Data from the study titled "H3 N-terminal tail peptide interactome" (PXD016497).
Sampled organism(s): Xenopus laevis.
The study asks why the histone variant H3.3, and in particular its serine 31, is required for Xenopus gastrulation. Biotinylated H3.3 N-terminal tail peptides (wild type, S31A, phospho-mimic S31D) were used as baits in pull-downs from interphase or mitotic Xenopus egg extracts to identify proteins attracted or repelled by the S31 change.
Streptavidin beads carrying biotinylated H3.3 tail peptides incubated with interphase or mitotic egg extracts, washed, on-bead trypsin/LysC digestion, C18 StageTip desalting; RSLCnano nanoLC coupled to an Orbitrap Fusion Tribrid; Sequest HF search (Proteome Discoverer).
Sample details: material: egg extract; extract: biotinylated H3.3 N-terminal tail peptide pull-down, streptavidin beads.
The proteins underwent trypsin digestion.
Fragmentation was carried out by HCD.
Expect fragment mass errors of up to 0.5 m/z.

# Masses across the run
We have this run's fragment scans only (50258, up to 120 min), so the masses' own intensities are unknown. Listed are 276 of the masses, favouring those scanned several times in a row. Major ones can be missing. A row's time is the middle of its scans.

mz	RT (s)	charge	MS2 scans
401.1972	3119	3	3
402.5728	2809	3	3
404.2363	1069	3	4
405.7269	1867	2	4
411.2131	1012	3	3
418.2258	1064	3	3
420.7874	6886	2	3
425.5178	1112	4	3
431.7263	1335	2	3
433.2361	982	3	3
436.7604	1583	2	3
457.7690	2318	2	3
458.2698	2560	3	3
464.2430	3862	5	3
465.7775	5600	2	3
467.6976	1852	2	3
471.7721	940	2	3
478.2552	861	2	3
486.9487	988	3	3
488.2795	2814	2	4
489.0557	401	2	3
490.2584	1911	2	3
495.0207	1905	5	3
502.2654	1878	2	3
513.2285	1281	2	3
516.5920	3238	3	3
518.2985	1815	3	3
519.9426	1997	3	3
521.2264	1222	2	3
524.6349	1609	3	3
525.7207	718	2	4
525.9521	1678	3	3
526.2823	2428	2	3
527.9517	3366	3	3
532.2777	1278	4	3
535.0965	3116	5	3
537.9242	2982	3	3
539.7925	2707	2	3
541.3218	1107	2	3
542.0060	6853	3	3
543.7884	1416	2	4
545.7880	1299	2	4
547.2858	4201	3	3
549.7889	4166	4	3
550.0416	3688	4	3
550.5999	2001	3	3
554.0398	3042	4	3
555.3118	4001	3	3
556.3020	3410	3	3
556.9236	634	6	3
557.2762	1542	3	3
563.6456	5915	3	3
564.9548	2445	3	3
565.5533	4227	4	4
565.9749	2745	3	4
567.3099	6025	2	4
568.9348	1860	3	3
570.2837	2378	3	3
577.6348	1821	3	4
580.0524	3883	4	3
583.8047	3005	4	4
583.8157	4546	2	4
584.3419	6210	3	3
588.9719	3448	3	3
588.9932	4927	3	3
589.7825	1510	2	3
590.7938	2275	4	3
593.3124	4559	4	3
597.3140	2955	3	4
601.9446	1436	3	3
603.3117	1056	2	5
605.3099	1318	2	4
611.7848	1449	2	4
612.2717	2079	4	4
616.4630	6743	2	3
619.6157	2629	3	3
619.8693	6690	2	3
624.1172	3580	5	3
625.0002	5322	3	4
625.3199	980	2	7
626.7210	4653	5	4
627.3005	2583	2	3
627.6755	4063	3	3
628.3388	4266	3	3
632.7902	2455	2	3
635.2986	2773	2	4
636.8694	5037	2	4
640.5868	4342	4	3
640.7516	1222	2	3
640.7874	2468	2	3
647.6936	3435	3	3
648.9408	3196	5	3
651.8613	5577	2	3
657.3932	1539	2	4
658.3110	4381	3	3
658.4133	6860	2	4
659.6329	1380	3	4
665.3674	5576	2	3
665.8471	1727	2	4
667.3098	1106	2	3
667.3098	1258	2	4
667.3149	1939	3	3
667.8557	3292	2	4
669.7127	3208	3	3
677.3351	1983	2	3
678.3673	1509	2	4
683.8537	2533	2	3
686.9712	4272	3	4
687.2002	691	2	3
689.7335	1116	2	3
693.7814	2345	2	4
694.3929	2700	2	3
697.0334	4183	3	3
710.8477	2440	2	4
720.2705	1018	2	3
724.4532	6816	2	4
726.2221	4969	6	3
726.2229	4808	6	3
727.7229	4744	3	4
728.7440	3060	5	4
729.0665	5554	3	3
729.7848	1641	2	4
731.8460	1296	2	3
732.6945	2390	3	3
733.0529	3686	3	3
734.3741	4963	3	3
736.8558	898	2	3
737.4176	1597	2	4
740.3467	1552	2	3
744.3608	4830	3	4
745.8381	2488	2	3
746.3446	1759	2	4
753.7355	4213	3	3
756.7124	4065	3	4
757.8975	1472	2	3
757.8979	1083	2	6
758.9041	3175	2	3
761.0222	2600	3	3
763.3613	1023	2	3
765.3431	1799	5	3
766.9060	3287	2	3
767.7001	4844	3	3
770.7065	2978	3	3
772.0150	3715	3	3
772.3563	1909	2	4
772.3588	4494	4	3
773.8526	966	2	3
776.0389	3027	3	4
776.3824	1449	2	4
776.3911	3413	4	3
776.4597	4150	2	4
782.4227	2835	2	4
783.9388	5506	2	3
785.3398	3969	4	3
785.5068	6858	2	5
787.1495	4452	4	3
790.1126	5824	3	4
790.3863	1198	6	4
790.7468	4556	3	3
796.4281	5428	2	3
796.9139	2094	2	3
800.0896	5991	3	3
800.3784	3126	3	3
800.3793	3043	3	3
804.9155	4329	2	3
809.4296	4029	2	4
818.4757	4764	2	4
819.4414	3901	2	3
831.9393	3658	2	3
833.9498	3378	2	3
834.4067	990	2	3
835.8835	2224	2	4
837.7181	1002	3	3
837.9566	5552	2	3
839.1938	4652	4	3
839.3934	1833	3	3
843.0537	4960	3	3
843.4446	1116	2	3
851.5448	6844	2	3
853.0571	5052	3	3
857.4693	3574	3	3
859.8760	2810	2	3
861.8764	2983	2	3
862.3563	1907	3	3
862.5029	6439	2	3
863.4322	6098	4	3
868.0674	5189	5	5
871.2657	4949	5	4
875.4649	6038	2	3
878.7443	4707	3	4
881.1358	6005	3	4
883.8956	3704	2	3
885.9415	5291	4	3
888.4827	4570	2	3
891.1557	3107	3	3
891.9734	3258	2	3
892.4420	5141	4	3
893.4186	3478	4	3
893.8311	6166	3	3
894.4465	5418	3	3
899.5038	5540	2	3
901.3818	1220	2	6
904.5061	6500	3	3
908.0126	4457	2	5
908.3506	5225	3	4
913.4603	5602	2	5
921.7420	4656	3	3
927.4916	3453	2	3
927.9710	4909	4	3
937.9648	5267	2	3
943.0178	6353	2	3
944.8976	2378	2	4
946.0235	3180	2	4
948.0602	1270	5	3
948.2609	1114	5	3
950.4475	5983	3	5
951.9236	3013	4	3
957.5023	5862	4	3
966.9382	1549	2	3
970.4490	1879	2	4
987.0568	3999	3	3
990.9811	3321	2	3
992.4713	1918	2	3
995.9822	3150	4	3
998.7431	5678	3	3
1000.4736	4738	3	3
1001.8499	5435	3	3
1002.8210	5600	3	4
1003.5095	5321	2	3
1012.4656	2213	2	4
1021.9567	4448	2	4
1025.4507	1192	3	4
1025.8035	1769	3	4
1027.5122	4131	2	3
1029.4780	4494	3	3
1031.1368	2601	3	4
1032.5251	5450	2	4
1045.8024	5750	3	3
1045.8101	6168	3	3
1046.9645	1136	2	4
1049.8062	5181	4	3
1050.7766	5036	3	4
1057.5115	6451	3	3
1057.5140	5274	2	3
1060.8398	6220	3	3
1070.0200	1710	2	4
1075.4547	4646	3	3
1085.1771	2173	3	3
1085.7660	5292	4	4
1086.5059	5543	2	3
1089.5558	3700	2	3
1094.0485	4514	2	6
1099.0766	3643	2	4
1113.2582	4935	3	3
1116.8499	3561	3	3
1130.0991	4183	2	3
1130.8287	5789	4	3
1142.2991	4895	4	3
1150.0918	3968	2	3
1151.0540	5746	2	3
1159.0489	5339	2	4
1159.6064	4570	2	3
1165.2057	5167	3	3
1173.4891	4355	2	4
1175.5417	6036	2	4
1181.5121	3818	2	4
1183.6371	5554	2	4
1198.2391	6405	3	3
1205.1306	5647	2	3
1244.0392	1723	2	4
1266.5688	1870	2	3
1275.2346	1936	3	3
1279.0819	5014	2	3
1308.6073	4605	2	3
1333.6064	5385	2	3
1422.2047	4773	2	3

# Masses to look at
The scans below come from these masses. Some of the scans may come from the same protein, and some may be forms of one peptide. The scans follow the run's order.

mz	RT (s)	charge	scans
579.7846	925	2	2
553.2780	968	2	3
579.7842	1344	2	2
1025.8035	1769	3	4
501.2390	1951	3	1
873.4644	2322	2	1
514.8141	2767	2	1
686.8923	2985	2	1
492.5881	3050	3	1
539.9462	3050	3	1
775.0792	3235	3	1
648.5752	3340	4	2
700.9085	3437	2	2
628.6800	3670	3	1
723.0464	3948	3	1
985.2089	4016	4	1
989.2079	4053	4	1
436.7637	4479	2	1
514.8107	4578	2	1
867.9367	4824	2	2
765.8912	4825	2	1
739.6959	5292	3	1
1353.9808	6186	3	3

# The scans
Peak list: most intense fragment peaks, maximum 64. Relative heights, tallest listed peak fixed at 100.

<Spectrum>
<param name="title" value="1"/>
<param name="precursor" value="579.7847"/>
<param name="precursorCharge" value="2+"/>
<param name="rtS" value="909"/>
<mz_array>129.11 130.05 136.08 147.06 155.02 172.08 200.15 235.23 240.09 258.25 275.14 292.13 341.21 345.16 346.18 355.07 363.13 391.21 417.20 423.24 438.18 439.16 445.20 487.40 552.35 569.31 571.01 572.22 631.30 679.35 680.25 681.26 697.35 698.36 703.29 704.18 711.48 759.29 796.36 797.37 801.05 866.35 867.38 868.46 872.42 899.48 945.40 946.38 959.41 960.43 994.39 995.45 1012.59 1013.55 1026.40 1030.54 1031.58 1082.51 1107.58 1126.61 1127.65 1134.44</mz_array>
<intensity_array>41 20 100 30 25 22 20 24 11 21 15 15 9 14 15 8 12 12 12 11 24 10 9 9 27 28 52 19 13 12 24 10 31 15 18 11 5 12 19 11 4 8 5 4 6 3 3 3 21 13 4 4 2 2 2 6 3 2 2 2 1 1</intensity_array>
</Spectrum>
Matched peaks: 147.06: y1 | 275.14: y2 | 438.18: y3 | 569.31: y4 | 697.35: y5 | 796.36: y6 | 959.41: y7 | 1030.54: y8 | 200.15: b2 | 363.13: b3 | 129.11: y1-H2O | 680.25: y5-NH3 | 1013.55: y8-NH3 | 345.16: b3-H2O | 346.18: b3-NH3 | 445.20: b4-NH3 | 703.29: b6-H2O | 866.35: b7-H2O | 994.39: b8-H2O | 172.08: a2 | 571.01: precursor-H2O^2 | 136.08: imm Y | 681.26: y5-NH3 M+1 | 698.36: y5 M+1 | 797.37: y6 M+1 | 960.43: y7 M+1 | 1031.58: y8 M+1
Proposed peptide: QAYVQMYQK
Est. probability: 0.99

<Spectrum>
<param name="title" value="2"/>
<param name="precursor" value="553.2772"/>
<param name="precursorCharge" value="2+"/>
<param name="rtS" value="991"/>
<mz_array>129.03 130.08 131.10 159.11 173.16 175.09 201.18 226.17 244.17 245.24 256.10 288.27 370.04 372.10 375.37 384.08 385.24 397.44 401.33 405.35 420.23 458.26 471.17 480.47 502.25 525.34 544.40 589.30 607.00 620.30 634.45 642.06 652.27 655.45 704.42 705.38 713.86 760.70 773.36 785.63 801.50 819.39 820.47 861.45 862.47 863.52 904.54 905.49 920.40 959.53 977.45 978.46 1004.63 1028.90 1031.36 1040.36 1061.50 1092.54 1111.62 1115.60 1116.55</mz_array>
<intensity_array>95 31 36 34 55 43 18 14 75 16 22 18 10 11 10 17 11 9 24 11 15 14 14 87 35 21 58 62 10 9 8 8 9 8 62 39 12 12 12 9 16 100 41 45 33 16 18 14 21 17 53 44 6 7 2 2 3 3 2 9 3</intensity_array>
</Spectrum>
Matched peaks: 175.09: y1 | 288.27: y2 | 401.33: y3 | 502.25: y4 | 589.30: y5 | 704.42: y6 | 819.39: y7 | 920.40: y8 | 977.45: y9 | 129.03: b2 | 959.53: y9-H2O | 1031.36: y10-NH3 | 384.08: b5-H2O | 544.40: precursor-H2O^2 | 820.47: y7 M+1
Proposed peptide: GAGTDDSTLIR
Est. probability: 0.99

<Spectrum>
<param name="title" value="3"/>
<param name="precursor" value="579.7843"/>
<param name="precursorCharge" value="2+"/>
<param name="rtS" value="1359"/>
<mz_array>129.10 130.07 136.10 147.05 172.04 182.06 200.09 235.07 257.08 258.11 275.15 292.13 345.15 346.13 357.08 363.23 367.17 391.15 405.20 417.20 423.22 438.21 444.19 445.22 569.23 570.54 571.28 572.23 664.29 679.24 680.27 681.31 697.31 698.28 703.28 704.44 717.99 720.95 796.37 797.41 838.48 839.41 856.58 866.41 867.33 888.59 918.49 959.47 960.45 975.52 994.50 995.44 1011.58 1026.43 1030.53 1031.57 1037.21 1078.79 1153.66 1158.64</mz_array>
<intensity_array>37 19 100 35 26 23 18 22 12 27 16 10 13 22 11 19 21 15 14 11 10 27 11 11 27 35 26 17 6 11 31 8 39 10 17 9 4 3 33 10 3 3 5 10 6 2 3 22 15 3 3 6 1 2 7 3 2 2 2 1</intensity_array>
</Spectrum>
The same precursor as scan 1, but 8 min later. Recurring here: that scan's y1, y2, y3, y4, y5, y6, y7 and y8.
Matched peaks: 147.05: y1 | 275.15: y2 | 438.21: y3 | 569.23: y4 | 697.31: y5 | 796.37: y6 | 959.47: y7 | 1030.53: y8 | 200.09: b2 | 363.23: b3 | 129.10: y1-H2O | 257.08: y2-H2O | 258.11: y2-NH3 | 680.27: y5-NH3 | 182.06: b2-H2O | 345.15: b3-H2O | 346.13: b3-NH3 | 444.19: b4-H2O | 703.28: b6-H2O | 866.41: b7-H2O | 994.50: b8-H2O | 995.44: b8-NH3 | 172.04: a2 | 570.54: precursor-H2O^2 | 136.10: imm Y | 681.31: y5-NH3 M+1 | 698.28: y5 M+1 | 704.44: b6-H2O M+1 | 797.41: y6 M+1 | 960.45: y7 M+1 | 1031.57: y8 M+1
Proposed peptide: QAYVQMYQK
Est. probability: 0.99

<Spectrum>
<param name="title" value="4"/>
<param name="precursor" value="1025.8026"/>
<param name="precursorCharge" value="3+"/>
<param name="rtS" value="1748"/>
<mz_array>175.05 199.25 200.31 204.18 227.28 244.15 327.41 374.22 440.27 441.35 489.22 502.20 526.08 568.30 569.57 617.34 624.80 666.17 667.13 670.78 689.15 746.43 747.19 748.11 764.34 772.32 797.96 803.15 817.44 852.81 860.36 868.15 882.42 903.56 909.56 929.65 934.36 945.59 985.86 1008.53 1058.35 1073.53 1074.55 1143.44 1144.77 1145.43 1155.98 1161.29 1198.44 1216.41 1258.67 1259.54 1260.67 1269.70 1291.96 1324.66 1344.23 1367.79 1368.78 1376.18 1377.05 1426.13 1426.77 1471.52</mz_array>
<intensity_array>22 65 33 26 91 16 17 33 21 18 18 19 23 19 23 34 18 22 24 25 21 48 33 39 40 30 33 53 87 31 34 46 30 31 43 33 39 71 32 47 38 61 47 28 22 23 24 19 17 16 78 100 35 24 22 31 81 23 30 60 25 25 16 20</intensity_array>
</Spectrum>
Matched peaks: 175.05: y1 | 374.22: y3 | 489.22: y4 | 617.34: y5 | 746.43: y6 | 817.44: y7 | 945.59: y8 | 1073.53: y9 | 1144.77: y10 | 1258.67: y11 | 1143.44: y20^2 | 227.28: b2 | 803.15: b14^2 | 860.36: b15^2 | 909.56: b16^2 | 199.25: a2 | 1074.55: y9 M+1
Proposed peptide: LLVSM(ox)CQGNRDENQNVNAQQAEQDAQR
Est. probability: 0.99

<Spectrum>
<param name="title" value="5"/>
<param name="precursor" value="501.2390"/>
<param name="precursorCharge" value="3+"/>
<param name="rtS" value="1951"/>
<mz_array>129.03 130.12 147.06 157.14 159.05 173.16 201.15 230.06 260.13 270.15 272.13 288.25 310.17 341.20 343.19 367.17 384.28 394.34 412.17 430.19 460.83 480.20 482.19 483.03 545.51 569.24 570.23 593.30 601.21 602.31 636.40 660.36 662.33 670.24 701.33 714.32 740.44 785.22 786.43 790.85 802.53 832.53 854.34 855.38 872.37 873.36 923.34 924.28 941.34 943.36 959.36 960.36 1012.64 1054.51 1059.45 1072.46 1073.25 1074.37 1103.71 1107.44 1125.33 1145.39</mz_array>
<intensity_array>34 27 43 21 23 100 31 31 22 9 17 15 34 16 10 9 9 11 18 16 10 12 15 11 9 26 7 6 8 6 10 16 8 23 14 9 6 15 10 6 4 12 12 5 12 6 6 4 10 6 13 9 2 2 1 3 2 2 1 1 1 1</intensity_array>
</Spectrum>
Matched peaks: 147.06: y1 | 310.17: y2 | 482.19: y4 | 569.24: y5 | 670.24: y6 | 785.22: y7 | 872.37: y8 | 959.36: y9 | 480.20: y9^2 | 1072.46: y10 | 201.15: b2 | 288.25: b3 | 430.19: b5 | 272.13: b6^2 | 129.03: y1-H2O | 384.28: y7-H2O^2 | 854.34: y8-H2O | 941.34: y9-H2O | 1054.51: y10-H2O | 270.15: b3-H2O | 341.20: b4-H2O | 412.17: b5-H2O | 173.16: a2 | 260.13: a3 | 570.23: y5 M+1 | 855.38: y8-H2O M+1 | 873.36: y8 M+1 | 960.36: y9 M+1
Proposed peptide: SLSAAISSDTSGDYK
Est. probability: 0.99

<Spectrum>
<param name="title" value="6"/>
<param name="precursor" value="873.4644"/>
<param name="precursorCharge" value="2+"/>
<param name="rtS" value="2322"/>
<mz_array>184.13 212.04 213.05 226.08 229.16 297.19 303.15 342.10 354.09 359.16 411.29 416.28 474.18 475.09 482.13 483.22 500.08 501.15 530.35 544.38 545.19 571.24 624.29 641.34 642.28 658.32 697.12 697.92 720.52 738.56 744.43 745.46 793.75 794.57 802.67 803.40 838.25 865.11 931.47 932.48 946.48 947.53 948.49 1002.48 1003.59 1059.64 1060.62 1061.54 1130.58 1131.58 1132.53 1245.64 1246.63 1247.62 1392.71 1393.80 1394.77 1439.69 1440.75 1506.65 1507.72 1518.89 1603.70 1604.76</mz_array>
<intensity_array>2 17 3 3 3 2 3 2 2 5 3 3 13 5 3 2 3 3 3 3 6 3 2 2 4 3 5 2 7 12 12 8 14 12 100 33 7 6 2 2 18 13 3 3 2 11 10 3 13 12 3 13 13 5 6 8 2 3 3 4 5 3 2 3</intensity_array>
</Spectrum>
Matched peaks: 303.15: y2 | 416.28: y3 | 544.38: y4 | 744.43: y6 | 946.48: y8 | 474.18: y8^2 | 1059.64: y9 | 530.35: y9^2 | 1130.58: y10 | 1245.64: y11 | 1392.71: y12 | 1506.65: y13 | 1603.70: y14 | 802.67: y14^2 | 354.09: b4 | 501.15: b5 | 1002.48: b10 | 212.04: a3 | 947.53: y8 M+1 | 1246.63: y11 M+1
Proposed peptide: AAPNFDALSDAEKLRK
Est. probability: 0.99

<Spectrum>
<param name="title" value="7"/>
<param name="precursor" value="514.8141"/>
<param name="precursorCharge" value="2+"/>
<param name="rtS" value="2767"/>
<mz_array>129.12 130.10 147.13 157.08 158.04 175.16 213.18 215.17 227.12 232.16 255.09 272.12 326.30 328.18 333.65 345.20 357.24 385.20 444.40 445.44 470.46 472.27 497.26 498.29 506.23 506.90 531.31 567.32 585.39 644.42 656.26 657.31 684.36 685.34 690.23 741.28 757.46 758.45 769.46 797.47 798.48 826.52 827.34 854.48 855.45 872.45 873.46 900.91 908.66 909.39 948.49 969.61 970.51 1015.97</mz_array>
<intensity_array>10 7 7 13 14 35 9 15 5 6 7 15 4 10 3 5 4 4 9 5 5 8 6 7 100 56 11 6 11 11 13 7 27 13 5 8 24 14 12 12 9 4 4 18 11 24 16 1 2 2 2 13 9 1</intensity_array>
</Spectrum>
Matched peaks: 175.16: y1 | 232.16: y2 | 345.20: y3 | 444.40: y4 | 531.31: y5 | 644.42: y6 | 757.46: y7 | 872.45: y8 | 272.12: b2 | 385.20: b3 | 498.29: b4 | 585.39: b5 | 684.36: b6 | 797.47: b7 | 854.48: b8 | 157.08: y1-H2O | 158.04: y1-NH3 | 215.17: y2-NH3 | 328.18: y3-NH3 | 255.09: b2-NH3 | 567.32: b5-H2O | 129.12: a1 | 357.24: a3 | 769.46: a7 | 826.52: a8 | 506.23: precursor-H2O^2 | 685.34: b6 M+1 | 758.45: y7 M+1 | 873.46: y8 M+1
Proposed peptide: RDLLSVIGR
Est. probability: 0.99

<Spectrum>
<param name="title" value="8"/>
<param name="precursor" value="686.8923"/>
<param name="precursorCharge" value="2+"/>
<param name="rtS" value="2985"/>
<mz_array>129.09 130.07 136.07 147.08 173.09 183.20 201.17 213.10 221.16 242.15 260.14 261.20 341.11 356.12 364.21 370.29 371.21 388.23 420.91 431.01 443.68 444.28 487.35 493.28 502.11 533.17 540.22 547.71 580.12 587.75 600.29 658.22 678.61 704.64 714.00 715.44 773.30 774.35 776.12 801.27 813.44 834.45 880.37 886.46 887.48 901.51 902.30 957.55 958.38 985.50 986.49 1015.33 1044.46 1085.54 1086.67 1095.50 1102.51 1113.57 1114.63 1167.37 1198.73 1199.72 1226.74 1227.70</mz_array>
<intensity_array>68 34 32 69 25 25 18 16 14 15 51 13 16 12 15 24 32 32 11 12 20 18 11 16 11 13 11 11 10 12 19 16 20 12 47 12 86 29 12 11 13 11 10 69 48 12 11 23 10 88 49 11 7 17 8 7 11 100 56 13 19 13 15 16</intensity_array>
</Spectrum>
Matched peaks: 147.08: y1 | 260.14: y2 | 388.23: y3 | 487.35: y4 | 600.29: y5 | 715.44: y6 | 957.55: y8 | 1044.46: y9 | 173.09: b2 | 658.22: b6 | 773.30: b7 | 886.46: b8 | 443.68: b8^2 | 985.50: b9 | 493.28: b9^2 | 1113.57: b10 | 1226.74: b11 | 129.09: y1-H2O | 242.15: y2-H2O | 370.29: y3-H2O | 371.21: y3-NH3 | 1095.50: b10-H2O | 1085.54: a10 | 774.35: b7 M+1 | 887.48: b8 M+1 | 958.38: y8 M+1 | 986.49: b9 M+1 | 1114.63: b10 M+1
Proposed peptide: ATRSEIDLVQIK
Est. probability: 0.99

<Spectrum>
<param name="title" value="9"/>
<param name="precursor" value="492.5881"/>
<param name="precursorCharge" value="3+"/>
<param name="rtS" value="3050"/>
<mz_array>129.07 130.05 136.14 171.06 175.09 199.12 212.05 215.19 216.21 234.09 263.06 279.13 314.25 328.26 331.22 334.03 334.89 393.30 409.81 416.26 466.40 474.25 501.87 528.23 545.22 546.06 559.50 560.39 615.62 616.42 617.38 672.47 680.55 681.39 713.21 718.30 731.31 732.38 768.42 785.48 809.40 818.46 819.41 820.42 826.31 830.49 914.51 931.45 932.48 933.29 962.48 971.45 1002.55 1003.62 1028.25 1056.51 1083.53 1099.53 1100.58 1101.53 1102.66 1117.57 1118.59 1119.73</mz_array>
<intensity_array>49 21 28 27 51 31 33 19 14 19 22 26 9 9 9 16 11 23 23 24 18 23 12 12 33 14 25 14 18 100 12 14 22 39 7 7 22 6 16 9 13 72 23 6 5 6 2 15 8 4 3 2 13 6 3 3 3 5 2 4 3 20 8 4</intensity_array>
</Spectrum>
Matched peaks: 175.09: y1 | 416.26: y3 | 616.42: y5 | 731.31: y6 | 818.46: y7 | 409.81: y7^2 | 1002.55: y9 | 501.87: y9^2 | 1117.57: y10 | 559.50: y10^2 | 212.05: b2 | 474.25: b4 | 1099.53: y10-H2O | 331.22: a3 | 466.40: y8^2 or b9^2 | 528.23: b5-NH3 or y4-NH3 | 545.22: b5 or y4 | 931.45: y8 or b9 | 617.38: y5 M+1 | 732.38: y6 M+1 | 819.41: y7 M+1 | 1003.62: y9 M+1 | 1118.59: y10 M+1
Proposed peptide: PNFDALSDAEKLR
Est. probability: 0.98

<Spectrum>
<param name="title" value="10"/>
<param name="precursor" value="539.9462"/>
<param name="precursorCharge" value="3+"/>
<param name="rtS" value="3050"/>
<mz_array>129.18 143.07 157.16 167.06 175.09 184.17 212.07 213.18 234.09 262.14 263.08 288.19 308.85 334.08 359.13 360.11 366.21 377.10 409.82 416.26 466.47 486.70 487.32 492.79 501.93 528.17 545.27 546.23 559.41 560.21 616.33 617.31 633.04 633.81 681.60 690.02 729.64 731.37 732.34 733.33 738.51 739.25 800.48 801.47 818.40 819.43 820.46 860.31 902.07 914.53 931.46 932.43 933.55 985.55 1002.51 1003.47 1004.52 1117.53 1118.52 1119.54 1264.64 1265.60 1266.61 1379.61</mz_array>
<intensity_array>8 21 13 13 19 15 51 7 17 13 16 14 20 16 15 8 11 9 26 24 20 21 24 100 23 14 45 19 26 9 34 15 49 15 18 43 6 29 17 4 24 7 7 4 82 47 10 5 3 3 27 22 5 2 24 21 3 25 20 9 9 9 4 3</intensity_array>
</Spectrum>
Compared with scan 6, this peptide measures about 128.10 Da lighter. Shifted by that mass: scan 6's y2 to 175.09 (y1 here), y3 to 288.19 (y2 here), y4 to 416.26 (y3 here), y6 to 616.33 (y5 here), y8 to 818.40 (y7 here).
Matched peaks: 175.09: y1 | 288.19: y2 | 416.26: y3 | 545.27: y4 | 616.33: y5 | 731.37: y6 | 366.21: y6^2 | 818.40: y7 | 409.82: y7^2 | 931.46: y8 | 466.47: y8^2 | 1117.53: y10 | 559.41: y10^2 | 1264.64: y11 | 633.04: y11^2 | 690.02: y12^2 | 738.51: y13^2 | 143.07: b2 | 157.16: y1-H2O | 914.53: y8-NH3 | 985.55: y9-NH3 | 212.07: a3 | 308.85: y5^2 or b6^2 | 492.79: b10-H2O^2 or y13^3 | 501.93: y9^2 or b10^2 | 1002.51: y9 or b10 | 546.23: y4 M+1 | 617.31: y5 M+1 | 732.34: y6 M+1 | 819.43: y7 M+1 | 1118.52: y10 M+1
Proposed peptide: AAPNFDALSDAEKLR
Est. probability: 0.99

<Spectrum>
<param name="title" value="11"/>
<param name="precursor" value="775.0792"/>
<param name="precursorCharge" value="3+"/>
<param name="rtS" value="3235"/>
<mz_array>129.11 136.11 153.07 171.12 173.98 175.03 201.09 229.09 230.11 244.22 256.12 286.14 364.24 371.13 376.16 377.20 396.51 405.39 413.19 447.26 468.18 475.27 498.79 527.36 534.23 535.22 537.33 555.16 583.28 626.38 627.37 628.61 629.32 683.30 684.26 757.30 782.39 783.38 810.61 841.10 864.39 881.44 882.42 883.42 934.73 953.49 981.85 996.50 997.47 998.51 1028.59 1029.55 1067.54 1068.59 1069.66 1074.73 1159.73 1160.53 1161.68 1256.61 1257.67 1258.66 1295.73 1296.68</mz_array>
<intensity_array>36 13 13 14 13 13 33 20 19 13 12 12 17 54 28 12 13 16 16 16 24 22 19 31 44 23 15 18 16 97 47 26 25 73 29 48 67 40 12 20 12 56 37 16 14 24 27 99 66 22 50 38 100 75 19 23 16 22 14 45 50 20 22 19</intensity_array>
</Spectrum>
Matched peaks: 413.19: y3 | 527.36: y4 | 683.30: y6 | 782.39: y7 | 881.44: y8 | 1028.59: y9 | 1256.61: y11 | 629.32: y11^2 | 757.30: y14^2 | 256.12: b2 | 468.18: b4 | 996.50: b10 | 498.79: b10^2 | 1067.54: b11 | 534.23: b11^2 | 583.28: b12^2 | 1295.73: b13 | 537.33: b5-H2O | 129.11: a1 or y1-H2O | 626.38: b6 or y5 | 864.39: y8-NH3 or b9-NH3 | 684.26: y6 M+1 | 783.38: y7 M+1 | 882.42: y8 M+1 | 997.47: b10 M+1 | 1029.55: y9 M+1 | 1068.59: b11 M+1 | 1296.68: b13 M+1
Proposed peptide: RVVISAPSADAPMFVVGVNHEK
Est. probability: 0.99

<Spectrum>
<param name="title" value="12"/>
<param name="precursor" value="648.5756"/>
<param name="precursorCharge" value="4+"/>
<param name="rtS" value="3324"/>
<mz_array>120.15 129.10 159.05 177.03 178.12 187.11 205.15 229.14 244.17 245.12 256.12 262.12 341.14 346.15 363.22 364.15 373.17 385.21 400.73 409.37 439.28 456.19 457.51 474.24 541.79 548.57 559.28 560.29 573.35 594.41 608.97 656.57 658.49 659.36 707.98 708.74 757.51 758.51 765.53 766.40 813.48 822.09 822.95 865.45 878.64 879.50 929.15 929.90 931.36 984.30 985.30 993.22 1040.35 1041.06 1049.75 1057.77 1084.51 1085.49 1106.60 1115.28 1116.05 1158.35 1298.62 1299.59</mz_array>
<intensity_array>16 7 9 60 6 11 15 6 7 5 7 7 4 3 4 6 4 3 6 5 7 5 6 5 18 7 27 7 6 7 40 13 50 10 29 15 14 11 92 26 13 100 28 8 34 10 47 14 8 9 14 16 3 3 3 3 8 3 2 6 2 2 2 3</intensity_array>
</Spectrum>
Matched peaks: 559.28: y4 | 573.35: y9^2 | 608.97: y10^2 | 658.49: y11^2 | 707.98: y12^2 | 765.53: y13^2 | 822.09: y14^2 | 878.64: y15^2 | 929.15: y16^2 | 993.22: y17^2 | 1057.77: y18^2 | 1115.28: y19^2 | 205.15: b2 | 262.12: b3 | 363.22: b4 | 1298.62: y11-NH3 | 984.30: y17-H2O^2 | 187.11: b2-H2O | 244.17: b3-H2O | 931.36: b9-H2O | 177.03: a2 | 656.57: y17-H2O^3 or y5-H2O | 120.15: imm F | 560.29: y4 M+1
Proposed peptide: GFGTDEQTIIDVVANRSNDQRQK
Est. probability: 0.99

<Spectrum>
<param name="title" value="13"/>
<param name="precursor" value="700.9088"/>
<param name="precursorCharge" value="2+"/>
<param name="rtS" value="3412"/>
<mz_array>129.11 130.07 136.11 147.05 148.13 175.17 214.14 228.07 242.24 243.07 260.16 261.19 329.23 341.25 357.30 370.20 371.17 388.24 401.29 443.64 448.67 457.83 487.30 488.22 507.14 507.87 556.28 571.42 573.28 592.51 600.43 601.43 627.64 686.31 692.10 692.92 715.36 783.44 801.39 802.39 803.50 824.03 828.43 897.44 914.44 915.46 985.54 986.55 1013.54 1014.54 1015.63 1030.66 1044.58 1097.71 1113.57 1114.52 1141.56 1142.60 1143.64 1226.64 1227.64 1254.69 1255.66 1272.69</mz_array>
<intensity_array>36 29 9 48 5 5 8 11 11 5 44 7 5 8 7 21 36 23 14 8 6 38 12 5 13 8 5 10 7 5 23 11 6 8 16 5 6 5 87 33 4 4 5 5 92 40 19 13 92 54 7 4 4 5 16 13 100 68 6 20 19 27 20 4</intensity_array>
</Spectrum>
Matched peaks: 147.05: y1 | 260.16: y2 | 388.24: y3 | 487.30: y4 | 600.43: y5 | 715.36: y6 | 828.43: y7 | 1044.58: y9 | 357.30: b3 | 573.28: b5 | 686.31: b6 | 801.39: b7 | 401.29: b7^2 | 914.44: b8 | 457.83: b8^2 | 1013.54: b9 | 1141.56: b10 | 571.42: b10^2 | 1254.69: b11 | 129.11: y1-H2O | 242.24: y2-H2O | 370.20: y3-H2O | 371.17: y3-NH3 | 556.28: b5-NH3 | 783.44: b7-H2O | 897.44: b8-NH3 | 329.23: a3 | 985.54: a9 | 1113.57: a10 | 1226.64: a11 | 692.10: precursor-H2O^2 | 488.22: y4 M+1 | 601.43: y5 M+1 | 802.39: b7 M+1 | 915.46: b8 M+1 | 1014.54: b9 M+1 | 1142.60: b10 M+1 | 1255.66: b11 M+1
Proposed peptide: VTRSEIDLVQIK
Est. probability: 0.99

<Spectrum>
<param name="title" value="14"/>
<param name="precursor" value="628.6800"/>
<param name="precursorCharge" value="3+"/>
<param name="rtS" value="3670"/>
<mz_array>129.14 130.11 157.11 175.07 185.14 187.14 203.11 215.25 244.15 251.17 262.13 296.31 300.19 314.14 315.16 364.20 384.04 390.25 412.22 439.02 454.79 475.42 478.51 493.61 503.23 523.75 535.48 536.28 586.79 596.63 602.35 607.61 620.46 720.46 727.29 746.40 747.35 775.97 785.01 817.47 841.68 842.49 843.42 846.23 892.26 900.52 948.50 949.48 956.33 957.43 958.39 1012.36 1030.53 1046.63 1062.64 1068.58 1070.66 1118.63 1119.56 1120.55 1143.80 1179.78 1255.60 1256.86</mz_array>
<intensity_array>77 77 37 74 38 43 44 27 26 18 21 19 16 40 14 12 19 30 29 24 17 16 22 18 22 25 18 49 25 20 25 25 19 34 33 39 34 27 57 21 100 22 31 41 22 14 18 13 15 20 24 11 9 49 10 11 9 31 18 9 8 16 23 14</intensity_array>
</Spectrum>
Matched peaks: 262.13: y2 | 390.25: y3 | 503.23: y4 | 602.35: y5 | 817.47: y7 | 948.50: y8 | 1118.63: y10 | 1255.60: y11 | 720.46: y13^2 | 785.01: y14^2 | 523.75: y14^3 | 841.68: y15^2 | 892.26: y16^2 | 203.11: b2 | 384.04: b7^2 | 412.22: b8^2 | 129.14: y1-H2O | 244.15: y2-H2O | 775.97: y14-H2O^2 | 185.14: b2-H2O | 175.07: a2 | 949.48: y8 M+1 | 1119.56: y10 M+1
Proposed peptide: TTIEAIHGLMSQVIKDK
Est. probability: 0.99

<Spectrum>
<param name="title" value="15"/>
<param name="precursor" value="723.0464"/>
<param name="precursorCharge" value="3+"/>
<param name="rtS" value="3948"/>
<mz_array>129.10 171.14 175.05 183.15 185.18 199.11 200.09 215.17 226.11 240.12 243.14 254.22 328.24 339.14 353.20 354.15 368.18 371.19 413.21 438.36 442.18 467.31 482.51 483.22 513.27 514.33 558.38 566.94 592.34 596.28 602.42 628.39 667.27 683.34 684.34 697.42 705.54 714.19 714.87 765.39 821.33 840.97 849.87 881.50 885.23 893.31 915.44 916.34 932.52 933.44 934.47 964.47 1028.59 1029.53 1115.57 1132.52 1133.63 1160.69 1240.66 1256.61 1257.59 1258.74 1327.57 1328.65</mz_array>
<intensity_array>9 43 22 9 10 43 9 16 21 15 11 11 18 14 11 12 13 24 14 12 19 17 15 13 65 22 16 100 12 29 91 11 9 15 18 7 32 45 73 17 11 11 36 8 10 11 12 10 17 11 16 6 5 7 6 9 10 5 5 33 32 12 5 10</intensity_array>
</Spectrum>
Against scan 11, the neutral mass is about 156.10 Da lighter. Recurring here: that scan's y3, y6, y8, y9 and y11.
Matched peaks: 413.21: y3 | 683.34: y6 | 881.50: y8 | 1028.59: y9 | 1256.61: y11 | 1327.57: y12 | 849.87: y16^2 | 566.94: y16^3 | 885.23: y17^2 | 199.11: b2 | 821.33: b17^2 | 129.10: y1-H2O | 765.39: y7-NH3 | 171.14: a2 | 697.42: a8 | 1257.59: y11 M+1
Proposed peptide: VVISAPSADAPMFVVGVNHEK
Est. probability: 0.99

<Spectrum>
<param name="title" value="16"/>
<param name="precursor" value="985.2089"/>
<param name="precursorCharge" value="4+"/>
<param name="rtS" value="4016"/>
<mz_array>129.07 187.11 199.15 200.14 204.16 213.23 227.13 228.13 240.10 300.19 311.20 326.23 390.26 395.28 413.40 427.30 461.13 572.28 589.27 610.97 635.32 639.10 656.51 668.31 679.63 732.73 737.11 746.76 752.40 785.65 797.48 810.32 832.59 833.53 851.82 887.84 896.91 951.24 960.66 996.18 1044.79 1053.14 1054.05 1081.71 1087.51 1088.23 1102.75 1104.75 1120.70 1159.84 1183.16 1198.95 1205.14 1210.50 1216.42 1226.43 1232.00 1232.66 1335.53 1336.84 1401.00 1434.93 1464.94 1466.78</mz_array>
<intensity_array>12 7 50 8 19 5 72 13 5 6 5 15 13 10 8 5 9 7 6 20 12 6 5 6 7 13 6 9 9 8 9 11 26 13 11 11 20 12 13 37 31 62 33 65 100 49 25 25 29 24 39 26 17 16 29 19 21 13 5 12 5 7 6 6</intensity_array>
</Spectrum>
Matched peaks: 204.16: y2 | 390.26: y4 | 461.13: y5 | 589.27: y6 | 752.40: y7 | 610.97: y11^2 | 1335.53: y12 | 668.31: y12^2 | 732.73: y13^2 | 832.59: y15^2 | 960.66: y17^2 | 996.18: y18^2 | 1053.14: y19^2 | 1102.75: y20^2 | 1159.84: y21^2 | 1044.79: y28^3 | 1087.51: y29^3 | 1205.14: y32^3 | 227.13: b2 | 326.23: b3 | 413.40: b4 | 746.76: b13^2 | 129.07: y1-H2O | 187.11: y2-NH3 | 572.28: y6-NH3 | 395.28: b4-H2O | 199.15: a2
Proposed peptide: LLVSMC(diox)QGNRDENQNVNAQQAEQDAQRLYQAGEGK
Est. probability: 0.75
Other candidates: LLVSM(diox)CQGNRDENQNVNAQQAEQDAQRLYQAGEGK [0.15]

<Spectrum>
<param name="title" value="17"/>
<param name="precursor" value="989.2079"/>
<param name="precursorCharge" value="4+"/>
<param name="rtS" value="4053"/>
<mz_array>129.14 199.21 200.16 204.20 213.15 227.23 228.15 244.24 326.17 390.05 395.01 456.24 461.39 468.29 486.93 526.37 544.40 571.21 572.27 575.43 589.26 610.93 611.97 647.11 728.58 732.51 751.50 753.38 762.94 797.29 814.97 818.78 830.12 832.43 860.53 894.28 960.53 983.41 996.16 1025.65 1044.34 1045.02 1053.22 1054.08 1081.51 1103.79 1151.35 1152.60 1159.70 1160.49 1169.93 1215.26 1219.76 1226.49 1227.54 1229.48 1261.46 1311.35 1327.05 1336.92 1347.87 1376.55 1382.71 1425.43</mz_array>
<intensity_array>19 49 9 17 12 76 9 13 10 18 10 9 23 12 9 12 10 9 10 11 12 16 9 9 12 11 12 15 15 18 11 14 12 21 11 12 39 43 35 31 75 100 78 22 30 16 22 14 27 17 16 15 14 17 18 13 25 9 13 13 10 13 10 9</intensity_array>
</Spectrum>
Matched peaks: 204.20: y2 | 390.05: y4 | 461.39: y5 | 589.26: y6 | 575.43: y10^2 | 610.93: y11^2 | 732.51: y13^2 | 832.43: y15^2 | 960.53: y17^2 | 1025.65: y18^2 | 227.23: b2 | 129.14: y1-H2O | 572.27: y6-NH3 | 199.21: a2
Proposed peptide: LLISMCQGN(deam)RDESQNVNMQQAEQDAQRLYQAGEGK
Est. probability: 0.30
Other candidates: LLISMCQ(deam)GNRDESQNVNMQQAEQDAQRLYQAGEGK [0.25]; LLISMCQGNRDESQN(deam)VNMQQAEQDAQRLYQAGEGK [0.05]; LLISMCQGNRDESQNVN(deam)MQQAEQDAQRLYQAGEGK [0.05]

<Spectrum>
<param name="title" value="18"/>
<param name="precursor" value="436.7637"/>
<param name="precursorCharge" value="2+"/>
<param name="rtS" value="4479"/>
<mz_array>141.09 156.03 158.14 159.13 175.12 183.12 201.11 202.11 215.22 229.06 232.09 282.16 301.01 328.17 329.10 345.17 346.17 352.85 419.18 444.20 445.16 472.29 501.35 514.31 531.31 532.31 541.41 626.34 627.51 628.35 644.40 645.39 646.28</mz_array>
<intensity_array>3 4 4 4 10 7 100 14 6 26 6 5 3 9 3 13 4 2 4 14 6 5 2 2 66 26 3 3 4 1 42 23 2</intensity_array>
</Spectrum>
Against scan 7, the neutral mass is about 156.10 Da lighter. Shared peaks include that scan's y1, y2, y3, y4, y5 and y6. Shifted by that mass: that scan's b3 to 229.06 (b2 here).
Matched peaks: 175.12: y1 | 232.09: y2 | 345.17: y3 | 444.20: y4 | 531.31: y5 | 644.40: y6 | 229.06: b2 | 158.14: y1-NH3 | 328.17: y3-NH3 | 514.31: y5-NH3 | 626.34: y6-H2O | 201.11: a2 | 532.31: y5 M+1 | 645.39: y6 M+1
Proposed peptide: DLLSVIGR
Est. probability: 0.99

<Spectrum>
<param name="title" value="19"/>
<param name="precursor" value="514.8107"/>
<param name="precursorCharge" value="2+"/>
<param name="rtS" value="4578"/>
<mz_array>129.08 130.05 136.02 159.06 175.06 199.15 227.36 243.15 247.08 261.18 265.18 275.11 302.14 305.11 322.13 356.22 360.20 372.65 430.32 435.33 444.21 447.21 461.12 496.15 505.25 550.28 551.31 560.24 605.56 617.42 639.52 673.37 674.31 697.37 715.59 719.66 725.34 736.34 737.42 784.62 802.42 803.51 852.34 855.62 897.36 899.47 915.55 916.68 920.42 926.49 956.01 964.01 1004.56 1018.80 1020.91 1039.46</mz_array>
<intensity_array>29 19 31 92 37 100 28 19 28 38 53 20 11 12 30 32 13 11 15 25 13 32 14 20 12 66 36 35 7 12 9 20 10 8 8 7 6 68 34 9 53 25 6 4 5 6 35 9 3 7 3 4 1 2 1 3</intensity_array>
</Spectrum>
Matched peaks: 261.18: y2 | 447.21: y3 | 560.24: y4 | 673.37: y5 | 802.42: y6 | 915.55: y7 | 227.36: b2 | 356.22: b3 | 129.08: y1-H2O | 243.15: y2-H2O | 897.36: y7-H2O | 199.15: a2 | 159.06: imm W | 674.31: y5 M+1 | 803.51: y6 M+1 | 916.68: y7 M+1
Proposed peptide: LLELLWNK
Est. probability: 0.95

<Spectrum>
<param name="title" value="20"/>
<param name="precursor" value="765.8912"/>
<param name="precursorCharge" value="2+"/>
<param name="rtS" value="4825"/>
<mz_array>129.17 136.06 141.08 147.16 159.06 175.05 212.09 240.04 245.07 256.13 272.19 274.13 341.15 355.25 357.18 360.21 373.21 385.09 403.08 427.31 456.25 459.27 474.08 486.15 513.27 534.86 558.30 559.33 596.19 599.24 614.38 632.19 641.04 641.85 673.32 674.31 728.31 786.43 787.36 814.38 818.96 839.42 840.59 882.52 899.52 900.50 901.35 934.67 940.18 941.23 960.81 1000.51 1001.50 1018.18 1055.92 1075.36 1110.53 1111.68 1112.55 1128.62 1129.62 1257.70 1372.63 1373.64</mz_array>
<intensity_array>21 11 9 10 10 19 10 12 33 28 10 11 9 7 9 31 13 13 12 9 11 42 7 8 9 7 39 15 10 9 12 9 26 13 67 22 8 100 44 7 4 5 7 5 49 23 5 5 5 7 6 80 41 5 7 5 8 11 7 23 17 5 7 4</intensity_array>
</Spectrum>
Matched peaks: 175.05: y1 | 360.21: y3 | 459.27: y4 | 558.30: y5 | 673.32: y6 | 786.43: y7 | 899.52: y8 | 1000.51: y9 | 1128.62: y10 | 1257.70: y11 | 1372.63: y12 | 159.06: b2 | 274.13: b3 | 403.08: b4 | 632.19: b6 | 272.19: y2-NH3 | 882.52: y8-NH3 | 1110.53: y10-H2O | 1111.68: y10-NH3 | 141.08: b2-H2O | 256.13: b3-H2O | 385.09: b4-H2O | 513.27: b5-H2O | 728.31: b7-NH3 | 559.33: y5 M+1 | 674.31: y6 M+1 | 787.36: y7 M+1 | 900.50: y8 M+1 | 1001.50: y9 M+1 | 1112.55: y10-NH3 M+1 | 1129.62: y10 M+1 | 1373.64: y12 M+1
Proposed peptide: GTDEQTIIDVVANR
Est. probability: 0.99

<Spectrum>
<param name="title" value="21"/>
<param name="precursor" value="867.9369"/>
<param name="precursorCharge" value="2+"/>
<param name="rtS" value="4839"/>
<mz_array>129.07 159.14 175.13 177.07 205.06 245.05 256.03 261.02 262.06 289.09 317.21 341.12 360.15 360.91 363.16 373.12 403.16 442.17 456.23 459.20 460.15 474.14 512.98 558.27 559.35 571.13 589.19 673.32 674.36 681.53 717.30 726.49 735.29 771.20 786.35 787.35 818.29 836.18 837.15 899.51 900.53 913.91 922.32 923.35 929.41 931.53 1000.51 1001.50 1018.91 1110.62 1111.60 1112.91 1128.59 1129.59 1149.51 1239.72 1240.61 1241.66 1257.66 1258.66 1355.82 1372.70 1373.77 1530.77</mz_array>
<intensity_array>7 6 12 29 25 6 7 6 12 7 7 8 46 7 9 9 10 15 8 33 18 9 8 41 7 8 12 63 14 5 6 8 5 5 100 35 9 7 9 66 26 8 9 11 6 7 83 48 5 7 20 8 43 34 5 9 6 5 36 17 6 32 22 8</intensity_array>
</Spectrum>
Relative to scan 20, this peptide measures about 204.09 Da heavier. Recurring here: that scan's y5, y6, y7, y8, y9, y10, y11 and y12. Shifted by that mass: scan 20's b2 to 363.16 (b4 here), b6 to 836.18 (b8 here).
Matched peaks: 175.13: y1 | 289.09: y2 | 360.15: y3 | 459.20: y4 | 558.27: y5 | 673.32: y6 | 786.35: y7 | 899.51: y8 | 1000.51: y9 | 1128.59: y10 | 1257.66: y11 | 1372.70: y12 | 1530.77: y14 | 205.06: b2 | 262.06: b3 | 363.16: b4 | 735.29: b7 | 836.18: b8 | 442.17: y4-NH3 | 1110.62: y10-H2O | 1111.60: y10-NH3 | 1239.72: y11-H2O | 245.05: b3-NH3 | 589.19: b6-H2O | 717.30: b7-H2O | 818.29: b8-H2O | 177.07: a2 | 1149.51: a11 | 559.35: y5 M+1 | 674.36: y6 M+1 | 787.35: y7 M+1 | 900.53: y8 M+1 | 1001.50: y9 M+1 | 1129.59: y10 M+1 | 1258.66: y11 M+1 | 1373.77: y12 M+1
Proposed peptide: GFGTDEQTIIDVVANR
Est. probability: 0.99

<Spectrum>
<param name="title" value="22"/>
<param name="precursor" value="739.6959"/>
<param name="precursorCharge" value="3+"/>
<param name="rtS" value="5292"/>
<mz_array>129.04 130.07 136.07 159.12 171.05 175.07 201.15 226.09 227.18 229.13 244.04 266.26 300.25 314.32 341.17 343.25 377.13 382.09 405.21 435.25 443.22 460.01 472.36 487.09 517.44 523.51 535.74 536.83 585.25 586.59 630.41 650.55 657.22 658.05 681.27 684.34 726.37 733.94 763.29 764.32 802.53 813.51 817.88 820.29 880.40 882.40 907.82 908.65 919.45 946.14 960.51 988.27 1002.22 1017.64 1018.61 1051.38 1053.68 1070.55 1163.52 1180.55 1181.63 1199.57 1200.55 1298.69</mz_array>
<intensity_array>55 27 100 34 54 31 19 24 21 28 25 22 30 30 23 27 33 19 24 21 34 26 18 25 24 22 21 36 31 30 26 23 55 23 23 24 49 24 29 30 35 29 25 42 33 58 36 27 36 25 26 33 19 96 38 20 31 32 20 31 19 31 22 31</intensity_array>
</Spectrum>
Matched peaks: 377.13: y3 | 726.37: y6 | 882.40: y8 | 1070.55: y10 | 535.74: y10^2 | 1199.57: y11 | 1298.69: y12 | 244.04: b2 | 487.09: b5 | 657.22: b7 | 919.45: b9 | 129.04: y1-H2O | 226.09: b2-H2O | 341.17: b3-H2O | 820.29: b8 or b16^2 | 733.94: precursor-H2O^3 | 136.07: imm Y | 159.12: imm W | 658.05: b7 M+1 | 1200.55: y11 M+1
Proposed peptide: WGDAGAVYVVESTGVFTTTEK
Est. probability: 0.99

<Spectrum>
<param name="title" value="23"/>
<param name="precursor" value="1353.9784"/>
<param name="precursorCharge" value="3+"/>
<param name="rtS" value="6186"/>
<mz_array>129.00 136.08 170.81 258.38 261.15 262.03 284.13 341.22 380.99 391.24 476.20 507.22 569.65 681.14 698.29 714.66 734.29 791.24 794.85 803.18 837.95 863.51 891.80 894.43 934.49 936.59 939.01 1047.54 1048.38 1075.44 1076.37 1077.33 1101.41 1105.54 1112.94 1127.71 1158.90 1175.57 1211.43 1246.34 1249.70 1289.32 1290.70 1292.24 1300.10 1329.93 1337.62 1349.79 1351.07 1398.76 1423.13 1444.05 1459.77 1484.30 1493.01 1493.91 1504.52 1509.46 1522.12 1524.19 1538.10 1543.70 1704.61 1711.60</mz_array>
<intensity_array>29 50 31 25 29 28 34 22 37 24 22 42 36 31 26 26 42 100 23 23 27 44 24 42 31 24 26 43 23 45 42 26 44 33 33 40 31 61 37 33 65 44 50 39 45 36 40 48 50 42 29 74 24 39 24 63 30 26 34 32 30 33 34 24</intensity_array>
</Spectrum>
Matched peaks: 507.22: y4 | 863.51: y7 | 934.49: y8 | 1047.54: y9 | 1175.57: y11 | 1290.70: y12 | 1292.24: y24^2 | 1349.79: y25^2 | 1444.05: y27^2 | 1493.01: y28^2 | 284.13: b3 | 341.22: b4 | 129.00: y1-H2O | 476.20: a5 | 1459.77: b14-H2O or y14-NH3 | 136.08: imm Y | 1048.38: y9 M+1
Proposed peptide: GILGYTQDQVVSTDFN(deam)GDTHSSIFDADAGIALNENFVK
Est. probability: 0.70

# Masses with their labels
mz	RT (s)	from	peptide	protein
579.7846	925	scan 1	QAYVQMYQK	anxa7.L
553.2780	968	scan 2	GAGTDDSTLIR	anxa7.L
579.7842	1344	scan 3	QAYVQMYQK	anxa7.L
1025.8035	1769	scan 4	LLVSM(ox)CQGNRDENQNVNAQQAEQDAQR	anxa7.L
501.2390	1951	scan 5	SLSAAISSDTSGDYK	anxa7.L
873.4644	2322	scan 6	AAPNFDALSDAEKLRK	anxa7.L
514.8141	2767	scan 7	RDLLSVIGR	anxa7.L
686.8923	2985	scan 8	ATRSEIDLVQIK	a variant or close relative of anxa7.L
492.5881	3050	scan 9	PNFDALSDAEKLR	anxa7.L
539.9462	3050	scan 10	AAPNFDALSDAEKLR	anxa7.L
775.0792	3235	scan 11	RVVISAPSADAPMFVVGVNHEK	gapdh
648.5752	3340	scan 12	GFGTDEQTIIDVVANRSNDQRQK	anxa7.L
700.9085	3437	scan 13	VTRSEIDLVQIK	anxa7.L
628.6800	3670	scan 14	TTIEAIHGLMSQVIKDK	cops5
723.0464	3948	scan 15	VVISAPSADAPMFVVGVNHEK	gapdh
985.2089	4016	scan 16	LLVSMC(diox)QGNRDENQNVNAQQAEQDAQRLYQAGEGK (site uncertain)	anxa7.L
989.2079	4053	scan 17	LLISMCQGN(deam)RDESQNVNMQQAEQDAQRLYQAGEGK (only a guess)	a variant or close relative of anxa7.L, if the peptide is right
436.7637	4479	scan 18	DLLSVIGR	anxa7.L
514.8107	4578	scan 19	LLELLWNK	cops5
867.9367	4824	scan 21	GFGTDEQTIIDVVANR	anxa7.L
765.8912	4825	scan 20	GTDEQTIIDVVANR	anxa7.L
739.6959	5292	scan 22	WGDAGAVYVVESTGVFTTTEK	gapdh
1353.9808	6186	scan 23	GILGYTQDQVVSTDFN(deam)GDTHSSIFDADAGIALNENFVK (uncertain)	gapdh, if the peptide is right

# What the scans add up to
- Scans 1, 2, 3, 4, 5, 6, 7, 8, 9, 10, 12, 13, 16, 18, 20 and 21: 15 peptides of Annexin (anxa7.L, Q6DCF9) or of its close relatives. Scan 17 may belong here too.
- Scans 11, 15 and 22: 3 peptides of Glyceraldehyde-3-phosphate dehydrogenase (gapdh, P51469). These scans cover residues 85-105 and 116-137 of its 333 residues. Scan 23 may belong here too.
- Scans 14 and 19: 2 peptides of COP9 signalosome complex subunit 5 (cops5, Q6GLM9). These scans cover residues 235-242 and 308-324 of its 332 residues.